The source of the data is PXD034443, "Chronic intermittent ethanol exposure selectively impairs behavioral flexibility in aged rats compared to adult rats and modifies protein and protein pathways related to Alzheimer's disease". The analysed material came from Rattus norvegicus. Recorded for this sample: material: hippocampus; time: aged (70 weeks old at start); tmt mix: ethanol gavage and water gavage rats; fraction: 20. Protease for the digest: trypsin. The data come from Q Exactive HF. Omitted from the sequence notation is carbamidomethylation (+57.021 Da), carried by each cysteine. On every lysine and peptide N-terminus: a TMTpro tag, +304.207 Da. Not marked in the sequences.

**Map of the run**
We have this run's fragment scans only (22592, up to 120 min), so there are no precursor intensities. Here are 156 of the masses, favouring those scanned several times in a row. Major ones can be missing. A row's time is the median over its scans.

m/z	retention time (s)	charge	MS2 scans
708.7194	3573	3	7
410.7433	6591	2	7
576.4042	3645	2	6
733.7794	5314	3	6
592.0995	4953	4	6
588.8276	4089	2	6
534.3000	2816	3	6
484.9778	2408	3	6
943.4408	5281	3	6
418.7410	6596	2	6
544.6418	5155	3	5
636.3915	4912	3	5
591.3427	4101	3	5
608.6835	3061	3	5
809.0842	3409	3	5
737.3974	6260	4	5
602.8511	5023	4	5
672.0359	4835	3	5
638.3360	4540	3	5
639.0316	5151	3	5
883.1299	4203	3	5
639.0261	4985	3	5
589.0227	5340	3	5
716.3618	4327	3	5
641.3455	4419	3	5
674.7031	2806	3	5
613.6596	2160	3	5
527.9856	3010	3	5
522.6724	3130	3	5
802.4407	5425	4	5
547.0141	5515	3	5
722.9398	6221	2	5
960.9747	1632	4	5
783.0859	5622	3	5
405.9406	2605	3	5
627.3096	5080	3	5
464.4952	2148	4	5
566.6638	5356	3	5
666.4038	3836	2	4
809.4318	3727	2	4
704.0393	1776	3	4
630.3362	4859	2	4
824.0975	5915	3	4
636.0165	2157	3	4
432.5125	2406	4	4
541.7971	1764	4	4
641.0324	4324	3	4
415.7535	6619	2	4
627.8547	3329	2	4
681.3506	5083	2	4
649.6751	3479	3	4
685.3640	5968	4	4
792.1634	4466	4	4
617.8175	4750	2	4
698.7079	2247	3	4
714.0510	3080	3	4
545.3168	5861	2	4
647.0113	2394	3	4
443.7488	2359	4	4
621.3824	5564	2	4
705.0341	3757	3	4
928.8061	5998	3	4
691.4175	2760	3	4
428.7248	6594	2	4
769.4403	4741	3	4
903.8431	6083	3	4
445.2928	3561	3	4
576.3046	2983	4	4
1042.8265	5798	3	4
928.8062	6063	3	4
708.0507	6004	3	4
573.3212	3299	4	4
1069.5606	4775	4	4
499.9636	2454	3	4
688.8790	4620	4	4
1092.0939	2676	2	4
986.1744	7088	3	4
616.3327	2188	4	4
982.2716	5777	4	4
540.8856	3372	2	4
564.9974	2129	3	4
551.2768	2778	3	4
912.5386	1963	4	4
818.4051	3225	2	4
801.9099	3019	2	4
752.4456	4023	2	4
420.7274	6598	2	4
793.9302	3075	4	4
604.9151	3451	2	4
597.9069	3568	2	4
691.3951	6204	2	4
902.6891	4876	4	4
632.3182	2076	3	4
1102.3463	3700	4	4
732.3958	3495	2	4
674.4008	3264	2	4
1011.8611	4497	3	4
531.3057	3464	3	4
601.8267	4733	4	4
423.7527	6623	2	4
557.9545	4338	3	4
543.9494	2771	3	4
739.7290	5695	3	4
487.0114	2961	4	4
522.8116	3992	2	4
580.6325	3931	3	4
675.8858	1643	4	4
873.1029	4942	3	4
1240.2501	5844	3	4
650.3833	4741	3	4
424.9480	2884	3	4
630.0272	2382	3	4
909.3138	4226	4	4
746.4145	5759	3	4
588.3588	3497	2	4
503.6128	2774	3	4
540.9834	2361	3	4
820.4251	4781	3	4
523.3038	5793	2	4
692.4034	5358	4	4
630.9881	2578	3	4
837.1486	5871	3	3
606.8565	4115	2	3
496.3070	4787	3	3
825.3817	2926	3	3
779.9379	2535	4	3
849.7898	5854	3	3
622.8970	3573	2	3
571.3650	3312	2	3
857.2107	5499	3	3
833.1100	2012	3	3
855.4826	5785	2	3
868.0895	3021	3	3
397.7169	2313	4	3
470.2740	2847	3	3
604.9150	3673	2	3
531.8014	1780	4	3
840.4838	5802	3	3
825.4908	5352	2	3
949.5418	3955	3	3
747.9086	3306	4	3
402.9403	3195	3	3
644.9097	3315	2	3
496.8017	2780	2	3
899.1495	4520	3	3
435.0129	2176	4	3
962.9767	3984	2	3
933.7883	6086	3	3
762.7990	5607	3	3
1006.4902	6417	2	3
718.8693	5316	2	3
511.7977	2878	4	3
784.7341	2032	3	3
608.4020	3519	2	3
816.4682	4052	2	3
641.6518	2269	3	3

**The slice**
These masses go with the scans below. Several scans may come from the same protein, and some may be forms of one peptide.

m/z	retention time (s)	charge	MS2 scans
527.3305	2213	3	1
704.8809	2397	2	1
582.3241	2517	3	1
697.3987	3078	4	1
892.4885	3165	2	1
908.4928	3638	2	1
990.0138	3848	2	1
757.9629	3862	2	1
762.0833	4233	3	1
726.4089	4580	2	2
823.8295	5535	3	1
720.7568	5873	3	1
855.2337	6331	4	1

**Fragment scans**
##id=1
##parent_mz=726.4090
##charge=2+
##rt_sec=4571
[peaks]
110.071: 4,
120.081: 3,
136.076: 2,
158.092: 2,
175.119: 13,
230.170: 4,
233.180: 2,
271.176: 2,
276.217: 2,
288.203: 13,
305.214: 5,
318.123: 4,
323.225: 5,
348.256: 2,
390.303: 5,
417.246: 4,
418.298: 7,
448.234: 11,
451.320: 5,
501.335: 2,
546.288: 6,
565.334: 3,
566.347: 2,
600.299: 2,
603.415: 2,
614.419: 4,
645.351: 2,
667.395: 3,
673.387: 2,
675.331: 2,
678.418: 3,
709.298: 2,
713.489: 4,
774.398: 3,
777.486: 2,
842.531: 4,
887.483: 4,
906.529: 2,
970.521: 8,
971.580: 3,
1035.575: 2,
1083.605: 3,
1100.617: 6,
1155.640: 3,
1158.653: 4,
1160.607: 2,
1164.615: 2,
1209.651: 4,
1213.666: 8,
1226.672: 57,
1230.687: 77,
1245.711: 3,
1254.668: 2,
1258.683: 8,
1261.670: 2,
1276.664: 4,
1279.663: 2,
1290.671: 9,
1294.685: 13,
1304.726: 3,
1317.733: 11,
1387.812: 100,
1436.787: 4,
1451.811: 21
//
Peaks accounted for: 175.119 = y1; 288.203 = y2; 417.246 = y3; 546.288 = y4; 675.331 = y5; 774.398 = y6; 887.483 = y7; 418.298 = b1; 565.334 = b2; 678.418 = b3; 777.486 = b4; 906.529 = b5; 1035.575 = b6; 1164.615 = b7; 158.092 = y1-17; 271.176 = y2-17; 970.521 = y8-64; 501.335 = b2-64; 614.419 = b3-64; 713.489 = b4-64; 842.531 = b5-64; 971.580 = b6-64; 1100.617 = b7-64; 390.303 = a1; 1451.811 = parent; 305.214 = cleaved tag
Best hit: LM(ox)LVEEELR [strong]

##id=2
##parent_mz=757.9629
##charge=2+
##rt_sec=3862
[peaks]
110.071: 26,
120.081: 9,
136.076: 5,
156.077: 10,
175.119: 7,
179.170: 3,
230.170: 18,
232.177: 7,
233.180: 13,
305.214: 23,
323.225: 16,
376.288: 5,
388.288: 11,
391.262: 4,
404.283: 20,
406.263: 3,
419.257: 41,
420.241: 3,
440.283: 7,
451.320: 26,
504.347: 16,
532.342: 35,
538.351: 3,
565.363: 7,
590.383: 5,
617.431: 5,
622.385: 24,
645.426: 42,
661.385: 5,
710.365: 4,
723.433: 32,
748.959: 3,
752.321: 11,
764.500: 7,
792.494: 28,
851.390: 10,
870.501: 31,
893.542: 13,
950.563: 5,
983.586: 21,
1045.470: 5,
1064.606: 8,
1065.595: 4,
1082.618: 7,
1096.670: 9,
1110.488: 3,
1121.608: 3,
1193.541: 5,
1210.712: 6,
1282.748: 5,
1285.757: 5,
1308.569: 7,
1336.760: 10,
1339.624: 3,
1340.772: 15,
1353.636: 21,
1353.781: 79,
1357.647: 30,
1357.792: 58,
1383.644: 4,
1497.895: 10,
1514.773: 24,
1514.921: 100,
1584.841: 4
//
Peaks accounted for: 451.320 = y1; 565.363 = y2; 622.385 = y3; 723.433 = y4; 870.501 = y5; 983.586 = y6; 1096.670 = y7; 419.257 = b1; 532.342 = b2; 645.426 = b3; 792.494 = b4; 893.542 = b5; 950.563 = b6; 1064.606 = b7; 391.262 = a1; 504.347 = a2; 617.431 = a3; 764.500 = a4; 748.959 = parent-18^2+; 1514.921 = parent; 120.081 = imm(F); 305.214 = cleaved tag
Best hit: NILFTGNK [very strong]

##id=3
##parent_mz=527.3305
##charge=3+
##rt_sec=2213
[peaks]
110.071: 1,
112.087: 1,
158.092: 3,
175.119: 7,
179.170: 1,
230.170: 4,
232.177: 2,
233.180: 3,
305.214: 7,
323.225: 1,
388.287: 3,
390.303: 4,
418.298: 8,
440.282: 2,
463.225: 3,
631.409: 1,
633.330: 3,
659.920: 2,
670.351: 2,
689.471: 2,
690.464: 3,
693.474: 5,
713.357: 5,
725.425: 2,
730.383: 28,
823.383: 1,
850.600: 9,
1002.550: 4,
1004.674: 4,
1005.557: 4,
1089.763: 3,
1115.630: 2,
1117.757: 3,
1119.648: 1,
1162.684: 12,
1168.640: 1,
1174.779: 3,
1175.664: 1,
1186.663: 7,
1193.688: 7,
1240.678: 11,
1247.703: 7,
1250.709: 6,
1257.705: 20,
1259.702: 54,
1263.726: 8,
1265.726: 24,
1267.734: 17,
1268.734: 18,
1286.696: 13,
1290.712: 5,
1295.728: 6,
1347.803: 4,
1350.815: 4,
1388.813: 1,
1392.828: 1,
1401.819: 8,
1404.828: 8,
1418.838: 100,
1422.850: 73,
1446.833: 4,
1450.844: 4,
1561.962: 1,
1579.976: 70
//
Peaks accounted for: 175.119 = y1; 463.225 = y5; 633.330 = y7; 730.383 = y8; 1162.684 = y9; 418.298 = b1; 850.600 = b2; 1004.674 = b4; 1117.757 = b5; 1174.779 = b6; 631.409 = b7^2+; 659.920 = b8^2+; 158.092 = y1-17; 713.357 = y8-17; 390.303 = a1; 1089.763 = a5; 1579.976 = parent; 112.087 = imm(R-17); 305.214 = cleaved tag
Best hit: IKPGLGSGSR [very strong]

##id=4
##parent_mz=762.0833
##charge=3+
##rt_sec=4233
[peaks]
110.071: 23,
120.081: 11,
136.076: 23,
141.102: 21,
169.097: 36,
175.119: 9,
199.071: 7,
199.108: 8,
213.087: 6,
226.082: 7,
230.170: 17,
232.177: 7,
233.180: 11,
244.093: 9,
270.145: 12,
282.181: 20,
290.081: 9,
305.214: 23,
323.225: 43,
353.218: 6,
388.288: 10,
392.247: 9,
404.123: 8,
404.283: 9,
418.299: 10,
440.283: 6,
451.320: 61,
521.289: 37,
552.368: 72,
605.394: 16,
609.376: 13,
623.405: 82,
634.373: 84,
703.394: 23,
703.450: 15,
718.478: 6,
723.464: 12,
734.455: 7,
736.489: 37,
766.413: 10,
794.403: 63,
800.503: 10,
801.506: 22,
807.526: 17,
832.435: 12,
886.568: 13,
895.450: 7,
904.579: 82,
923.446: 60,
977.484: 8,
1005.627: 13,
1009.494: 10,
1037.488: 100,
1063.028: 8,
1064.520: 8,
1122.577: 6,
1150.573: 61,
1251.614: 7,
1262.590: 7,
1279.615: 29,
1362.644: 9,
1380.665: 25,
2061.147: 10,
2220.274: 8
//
Peaks accounted for: 451.320 = y1; 552.368 = y2; 623.405 = y3; 736.489 = y4; 807.526 = y5; 904.579 = y6; 1005.627 = y7; 392.247 = b1; 521.289 = b2; 634.373 = b3; 794.403 = b4; 923.446 = b5; 1037.488 = b6; 1150.573 = b7; 1279.615 = b8; 1380.665 = b9; 605.394 = y3-18; 718.478 = y4-18; 886.568 = y6-18; 1262.590 = b8-17; 1362.644 = b9-18; 766.413 = a4; 895.450 = a5; 1009.494 = a6; 1122.577 = a7; 1251.614 = a8; 141.102 = internal PA-28; 169.097 = internal PA; 199.108 = internal TP; 226.082 = internal EN-18; 244.093 = internal EN; 270.145 = internal TPA; 282.181 = internal PAL; 290.081 = internal CE; 353.218 = internal PALA; 404.123 = internal CEN; 305.214 = cleaved tag
Best hit: SELCENLETPALATK [very strong]

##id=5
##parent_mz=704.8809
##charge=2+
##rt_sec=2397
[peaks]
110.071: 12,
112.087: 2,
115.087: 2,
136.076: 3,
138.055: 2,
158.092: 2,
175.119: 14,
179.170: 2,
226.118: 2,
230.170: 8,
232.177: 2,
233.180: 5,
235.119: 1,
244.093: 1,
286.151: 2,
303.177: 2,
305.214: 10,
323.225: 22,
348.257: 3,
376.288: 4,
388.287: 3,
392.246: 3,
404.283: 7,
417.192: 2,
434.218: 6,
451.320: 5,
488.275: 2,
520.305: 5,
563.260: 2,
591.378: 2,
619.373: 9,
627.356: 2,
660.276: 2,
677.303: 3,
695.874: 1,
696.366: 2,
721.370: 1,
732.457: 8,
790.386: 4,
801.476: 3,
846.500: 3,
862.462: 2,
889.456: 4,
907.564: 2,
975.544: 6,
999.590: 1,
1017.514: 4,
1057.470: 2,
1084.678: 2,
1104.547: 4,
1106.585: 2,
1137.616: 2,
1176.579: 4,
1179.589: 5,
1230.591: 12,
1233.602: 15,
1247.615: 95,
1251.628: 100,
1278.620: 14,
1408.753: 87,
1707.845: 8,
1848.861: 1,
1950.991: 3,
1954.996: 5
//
Peaks accounted for: 175.119 = y1; 303.177 = y2; 434.218 = y3; 563.260 = y4; 677.303 = y5; 790.386 = y6; 889.456 = y7; 1017.514 = y8; 392.246 = b1; 520.305 = b2; 619.373 = b3; 732.457 = b4; 846.500 = b5; 975.544 = b6; 1106.585 = b7; 158.092 = y1-17; 286.151 = y2-17; 417.192 = y3-17; 660.276 = y5-17; 591.378 = a3; 695.874 = parent-18^2+; 696.366 = parent-17^2+; 1408.753 = parent; 112.087 = imm(R-17); 305.214 = cleaved tag
Best hit: SQVINEMQR [very strong]

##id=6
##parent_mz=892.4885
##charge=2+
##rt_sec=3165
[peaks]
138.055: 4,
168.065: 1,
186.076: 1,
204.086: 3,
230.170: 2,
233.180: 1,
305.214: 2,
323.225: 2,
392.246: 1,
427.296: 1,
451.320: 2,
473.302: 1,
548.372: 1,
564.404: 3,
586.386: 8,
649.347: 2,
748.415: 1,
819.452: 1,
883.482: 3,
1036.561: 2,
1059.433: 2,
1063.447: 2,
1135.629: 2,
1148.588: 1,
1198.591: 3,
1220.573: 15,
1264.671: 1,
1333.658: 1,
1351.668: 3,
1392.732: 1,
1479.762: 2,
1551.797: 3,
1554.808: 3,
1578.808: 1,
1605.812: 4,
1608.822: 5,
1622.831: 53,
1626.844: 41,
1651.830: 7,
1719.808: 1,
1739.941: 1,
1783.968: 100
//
Peaks accounted for: 451.320 = y1; 564.404 = y2; 1036.561 = y6; 1135.629 = y7; 1264.671 = y8; 1392.732 = y9; 392.246 = b1; 649.347 = b3; 748.415 = b4; 819.452 = b5; 1220.573 = b8; 1333.658 = b9; 883.482 = parent-18^2+; 1783.968 = parent; 305.214 = cleaved tag
Best hit: SQEVAYTDIK, carrying a sodium ion in place of a proton (+21.982 Da) at an undetermined site [weak]

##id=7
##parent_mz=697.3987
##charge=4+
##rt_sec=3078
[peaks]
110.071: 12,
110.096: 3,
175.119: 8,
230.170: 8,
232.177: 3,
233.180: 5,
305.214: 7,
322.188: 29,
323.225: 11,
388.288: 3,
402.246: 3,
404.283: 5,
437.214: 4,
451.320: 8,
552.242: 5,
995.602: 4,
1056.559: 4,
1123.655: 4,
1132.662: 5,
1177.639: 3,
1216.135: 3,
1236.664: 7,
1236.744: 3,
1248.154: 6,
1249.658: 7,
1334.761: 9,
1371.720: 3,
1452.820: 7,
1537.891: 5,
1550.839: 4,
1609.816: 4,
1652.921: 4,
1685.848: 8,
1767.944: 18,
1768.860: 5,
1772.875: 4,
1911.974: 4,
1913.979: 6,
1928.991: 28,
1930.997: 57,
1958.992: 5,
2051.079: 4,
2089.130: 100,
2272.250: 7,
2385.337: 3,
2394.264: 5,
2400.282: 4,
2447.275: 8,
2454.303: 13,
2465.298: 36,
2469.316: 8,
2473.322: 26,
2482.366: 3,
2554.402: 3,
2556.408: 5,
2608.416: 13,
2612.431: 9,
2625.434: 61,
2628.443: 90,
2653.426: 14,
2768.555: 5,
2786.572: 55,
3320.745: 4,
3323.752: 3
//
Peaks accounted for: 175.119 = y1; 402.246 = y3; 1334.761 = y8; 1550.839 = y10; 1123.655 = b4; 1236.744 = b5; 1452.820 = b7; 2272.250 = b11; 2385.337 = b12; 2786.572 = parent; 305.214 = cleaved tag
Best hit: KQEELTDEEKEIINR [strong]

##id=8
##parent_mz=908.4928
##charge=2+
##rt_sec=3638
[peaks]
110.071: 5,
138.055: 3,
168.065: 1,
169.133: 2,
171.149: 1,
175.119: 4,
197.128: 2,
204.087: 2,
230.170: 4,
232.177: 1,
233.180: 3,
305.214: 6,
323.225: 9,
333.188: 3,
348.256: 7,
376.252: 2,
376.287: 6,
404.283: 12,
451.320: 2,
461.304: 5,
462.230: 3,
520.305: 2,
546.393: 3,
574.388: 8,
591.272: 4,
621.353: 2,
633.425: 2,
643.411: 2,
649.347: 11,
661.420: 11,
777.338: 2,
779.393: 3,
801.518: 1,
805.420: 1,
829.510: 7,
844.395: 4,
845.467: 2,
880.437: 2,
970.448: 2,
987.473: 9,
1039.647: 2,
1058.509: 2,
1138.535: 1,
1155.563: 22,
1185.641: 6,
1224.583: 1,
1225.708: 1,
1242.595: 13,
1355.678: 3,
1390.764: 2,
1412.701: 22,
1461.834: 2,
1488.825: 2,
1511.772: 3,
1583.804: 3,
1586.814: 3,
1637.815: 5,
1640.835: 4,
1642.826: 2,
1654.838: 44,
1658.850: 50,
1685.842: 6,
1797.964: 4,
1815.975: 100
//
Peaks accounted for: 175.119 = y1; 333.188 = y3; 462.230 = y4; 591.272 = y5; 777.338 = y7; 987.473 = y9; 1058.509 = y10; 1155.563 = y11; 1242.595 = y12; 1355.678 = y13; 1412.701 = y14; 404.283 = b1; 461.304 = b2; 574.388 = b3; 661.420 = b4; 829.510 = b6; 1039.647 = b8; 1225.708 = b10; 970.448 = y9-17; 1138.535 = y11-17; 1224.583 = y12-18; 643.411 = b4-18; 376.287 = a1; 546.393 = a3; 633.425 = a4; 801.518 = a6; 1815.975 = parent; 305.214 = cleaved tag
Best hit: VGLSPAPLGEEEASR [very strong]

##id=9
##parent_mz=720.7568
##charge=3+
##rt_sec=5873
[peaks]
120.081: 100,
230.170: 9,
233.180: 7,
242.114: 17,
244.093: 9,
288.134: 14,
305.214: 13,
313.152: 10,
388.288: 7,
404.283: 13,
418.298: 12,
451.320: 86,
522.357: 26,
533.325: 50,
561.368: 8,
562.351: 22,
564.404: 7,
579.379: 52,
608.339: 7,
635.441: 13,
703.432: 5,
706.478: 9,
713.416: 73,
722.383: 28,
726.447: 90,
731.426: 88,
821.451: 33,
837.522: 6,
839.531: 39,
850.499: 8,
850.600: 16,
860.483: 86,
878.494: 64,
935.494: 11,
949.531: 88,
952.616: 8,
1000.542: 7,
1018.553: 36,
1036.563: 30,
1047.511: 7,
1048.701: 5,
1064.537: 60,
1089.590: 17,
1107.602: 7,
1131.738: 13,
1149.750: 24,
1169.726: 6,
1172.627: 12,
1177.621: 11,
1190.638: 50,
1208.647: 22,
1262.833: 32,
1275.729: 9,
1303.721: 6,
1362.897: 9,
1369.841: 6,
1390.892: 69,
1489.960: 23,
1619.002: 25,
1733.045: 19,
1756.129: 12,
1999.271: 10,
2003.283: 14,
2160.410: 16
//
Peaks accounted for: 451.320 = y1; 579.379 = y2; 726.447 = y3; 839.531 = y4; 952.616 = y5; 418.298 = b1; 533.325 = b2; 731.426 = b4; 878.494 = b5; 949.531 = b6; 1036.563 = b7; 1107.602 = b8; 1208.647 = b9; 561.368 = y2-18; 562.351 = y2-17; 713.416 = b4-18; 860.483 = b5-18; 1018.553 = b7-18; 1089.590 = b8-18; 1190.638 = b9-18; 1303.721 = b10-18; 703.432 = a4; 850.499 = a5; 120.081 = imm(F); 305.214 = cleaved tag
Best hit: LDPTFASATLLFQK [very strong]

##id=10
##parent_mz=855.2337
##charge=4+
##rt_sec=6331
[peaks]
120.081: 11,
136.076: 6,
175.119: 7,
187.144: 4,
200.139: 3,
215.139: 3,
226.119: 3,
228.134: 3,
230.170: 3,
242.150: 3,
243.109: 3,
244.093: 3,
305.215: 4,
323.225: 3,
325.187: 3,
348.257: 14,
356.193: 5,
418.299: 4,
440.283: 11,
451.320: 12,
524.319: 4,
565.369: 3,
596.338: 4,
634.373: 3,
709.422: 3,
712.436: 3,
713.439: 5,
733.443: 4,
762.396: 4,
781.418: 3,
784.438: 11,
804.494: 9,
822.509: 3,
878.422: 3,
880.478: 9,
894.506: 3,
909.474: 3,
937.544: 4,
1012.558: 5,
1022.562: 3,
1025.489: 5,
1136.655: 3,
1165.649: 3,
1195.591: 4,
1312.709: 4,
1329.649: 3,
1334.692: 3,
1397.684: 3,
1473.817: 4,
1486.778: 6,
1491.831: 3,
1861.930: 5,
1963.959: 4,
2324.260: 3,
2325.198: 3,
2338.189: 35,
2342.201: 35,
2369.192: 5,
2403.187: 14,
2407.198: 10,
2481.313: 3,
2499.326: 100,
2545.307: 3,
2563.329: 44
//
Peaks accounted for: no ion series assigned
Best hit: not identified

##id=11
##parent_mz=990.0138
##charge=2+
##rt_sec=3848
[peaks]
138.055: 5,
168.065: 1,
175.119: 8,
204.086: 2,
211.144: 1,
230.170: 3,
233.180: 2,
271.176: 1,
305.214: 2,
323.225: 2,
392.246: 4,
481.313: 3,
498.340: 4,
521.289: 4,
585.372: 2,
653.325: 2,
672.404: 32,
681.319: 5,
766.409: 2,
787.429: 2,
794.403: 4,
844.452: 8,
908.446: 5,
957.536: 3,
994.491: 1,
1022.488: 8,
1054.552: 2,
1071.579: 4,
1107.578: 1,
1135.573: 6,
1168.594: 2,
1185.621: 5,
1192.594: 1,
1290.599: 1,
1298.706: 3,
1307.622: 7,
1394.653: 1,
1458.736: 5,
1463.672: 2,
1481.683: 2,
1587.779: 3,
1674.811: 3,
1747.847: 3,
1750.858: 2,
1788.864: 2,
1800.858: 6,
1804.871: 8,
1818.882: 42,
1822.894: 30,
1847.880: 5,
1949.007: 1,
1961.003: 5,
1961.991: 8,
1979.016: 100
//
Peaks accounted for: 175.119 = y1; 498.340 = y4; 585.372 = y5; 672.404 = y6; 787.429 = y7; 844.452 = y8; 957.536 = y9; 1071.579 = y10; 1185.621 = y11; 1298.706 = y12; 1458.736 = y13; 1587.779 = y14; 392.246 = b1; 521.289 = b2; 681.319 = b3; 794.403 = b4; 908.446 = b5; 1022.488 = b6; 1135.573 = b7; 1192.594 = b8; 1307.622 = b9; 1394.653 = b10; 1481.683 = b11; 271.176 = y2-17; 481.313 = y4-17; 1054.552 = y10-17; 1168.594 = y11-17; 1290.599 = b9-17; 1463.672 = b11-18; 653.325 = a3; 766.409 = a4; 994.491 = a6; 1107.578 = a7; 1979.016 = parent; 305.214 = cleaved tag
Best hit: SECLNNIGDSSPLIR [very strong]

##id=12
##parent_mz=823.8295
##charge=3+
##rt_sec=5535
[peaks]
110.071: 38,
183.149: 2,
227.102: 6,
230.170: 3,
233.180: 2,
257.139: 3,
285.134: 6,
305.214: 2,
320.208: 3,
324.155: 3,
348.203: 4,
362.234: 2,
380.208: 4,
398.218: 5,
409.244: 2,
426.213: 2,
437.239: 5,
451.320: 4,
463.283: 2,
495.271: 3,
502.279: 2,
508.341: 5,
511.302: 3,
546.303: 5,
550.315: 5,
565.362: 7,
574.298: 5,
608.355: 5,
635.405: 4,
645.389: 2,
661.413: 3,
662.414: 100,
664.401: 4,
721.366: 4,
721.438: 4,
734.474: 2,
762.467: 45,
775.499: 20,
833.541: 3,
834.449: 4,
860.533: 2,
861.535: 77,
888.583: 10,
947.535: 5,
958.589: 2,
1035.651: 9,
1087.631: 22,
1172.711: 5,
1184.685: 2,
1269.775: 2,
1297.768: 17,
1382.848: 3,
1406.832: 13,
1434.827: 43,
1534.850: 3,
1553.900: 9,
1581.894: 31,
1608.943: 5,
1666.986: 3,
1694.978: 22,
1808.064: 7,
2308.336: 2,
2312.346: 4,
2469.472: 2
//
Peaks accounted for: 451.320 = y1; 508.341 = y2; 565.362 = y3; 662.414 = y4; 775.499 = y5; 888.583 = y6; 1035.651 = y7; 1172.711 = y8; 1382.848 = y10; 1608.943 = y12; 362.234 = b1; 463.283 = b2; 550.315 = b3; 762.467 = b5; 861.535 = b6; 958.589 = b7; 1087.631 = b8; 1184.685 = b9; 1297.768 = b10; 1434.827 = b11; 1581.894 = b12; 1694.978 = b13; 1808.064 = b14; 645.389 = b4-18; 734.474 = a5; 833.541 = a6; 1269.775 = a10; 1406.832 = a11; 1553.900 = a12; 1666.986 = a13; 2469.472 = parent; 227.102 = internal PE; 257.139 = internal HF-28; 285.134 = internal HF; 324.155 = internal PEP; 348.203 = internal PLH; 398.218 = internal LHF; 437.239 = internal PEPL; 495.271 = internal PLHF; 511.302 = internal LHFL; 574.298 = internal PEPLH; 608.355 = internal PLHFL; 721.366 = internal PEPLHF; 721.438 = internal PLHFLL; 110.071 = imm(H); 305.214 = cleaved tag
Best hit: GTSIVVPEPLHFLLPGGK [very strong]

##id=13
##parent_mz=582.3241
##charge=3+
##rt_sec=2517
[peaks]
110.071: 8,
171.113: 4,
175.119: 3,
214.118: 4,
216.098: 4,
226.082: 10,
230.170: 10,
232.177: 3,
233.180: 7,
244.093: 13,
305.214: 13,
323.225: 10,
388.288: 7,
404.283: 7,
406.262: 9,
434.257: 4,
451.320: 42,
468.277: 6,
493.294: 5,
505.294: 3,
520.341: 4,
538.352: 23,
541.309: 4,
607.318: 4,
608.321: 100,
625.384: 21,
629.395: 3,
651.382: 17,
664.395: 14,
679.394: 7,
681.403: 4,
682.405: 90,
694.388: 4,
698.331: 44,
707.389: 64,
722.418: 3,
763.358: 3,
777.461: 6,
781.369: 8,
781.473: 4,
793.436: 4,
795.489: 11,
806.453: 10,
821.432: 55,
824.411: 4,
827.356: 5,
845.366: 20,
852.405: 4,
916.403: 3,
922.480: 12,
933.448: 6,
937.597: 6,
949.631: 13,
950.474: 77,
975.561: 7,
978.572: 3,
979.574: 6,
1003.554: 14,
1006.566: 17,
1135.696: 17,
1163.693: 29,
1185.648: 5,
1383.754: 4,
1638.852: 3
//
Peaks accounted for: 451.320 = y1; 538.352 = y2; 625.384 = y3; 682.405 = y4; 795.489 = y5; 406.262 = b1; 493.294 = b2; 608.321 = b3; 707.389 = b4; 821.432 = b5; 950.474 = b6; 520.341 = y2-18; 664.395 = y4-18; 933.448 = b6-17; 679.394 = a4; 793.436 = a5; 922.480 = a6; 171.113 = internal IG; 214.118 = internal VN; 216.098 = internal NE-28; 226.082 = internal NE-18; 244.093 = internal NE; 305.214 = cleaved tag
Best hit: TSDVNEIGSSK [very strong]

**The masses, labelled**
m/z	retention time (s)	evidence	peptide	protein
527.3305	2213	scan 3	IKPGLGSGSR	Mgst3
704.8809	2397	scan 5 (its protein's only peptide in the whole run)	SQVINEMQR	Atg5 (rests on one peptide)
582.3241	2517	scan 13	TSDVNEIGSSK	Aftph
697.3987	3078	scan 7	KQEELTDEEKEIINR	Rph3a
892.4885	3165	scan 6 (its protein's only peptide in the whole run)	SQEVAYTDIK with a sodium ion in place of a proton (+21.982 Da) (unlocalised) (only a guess)	Gsk3a, if the peptide is right (rests on one peptide)
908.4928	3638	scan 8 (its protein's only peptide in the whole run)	VGLSPAPLGEEEASR	Tnk2 (rests on one peptide)
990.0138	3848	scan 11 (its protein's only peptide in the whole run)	SECLNNIGDSSPLIR	Tnpo1 (rests on one peptide)
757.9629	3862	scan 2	NILFTGNK	Aftph
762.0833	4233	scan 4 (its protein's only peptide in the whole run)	SELCENLETPALATK	Grm4 (rests on one peptide)
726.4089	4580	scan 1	LM(ox)LVEEELR	Syngap1
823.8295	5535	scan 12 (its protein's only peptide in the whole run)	GTSIVVPEPLHFLLPGGK	Ufsp2 (rests on one peptide)
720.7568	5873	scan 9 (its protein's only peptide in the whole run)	LDPTFASATLLFQK	Xdh (rests on one peptide)
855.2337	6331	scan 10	not assigned	-

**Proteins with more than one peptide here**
- Scans 2 and 13: 2 peptides of Aftiphilin (Aftph, A0A8I5ZX25). These scans cover residues 375-385 and 734-741 of its 962 residues.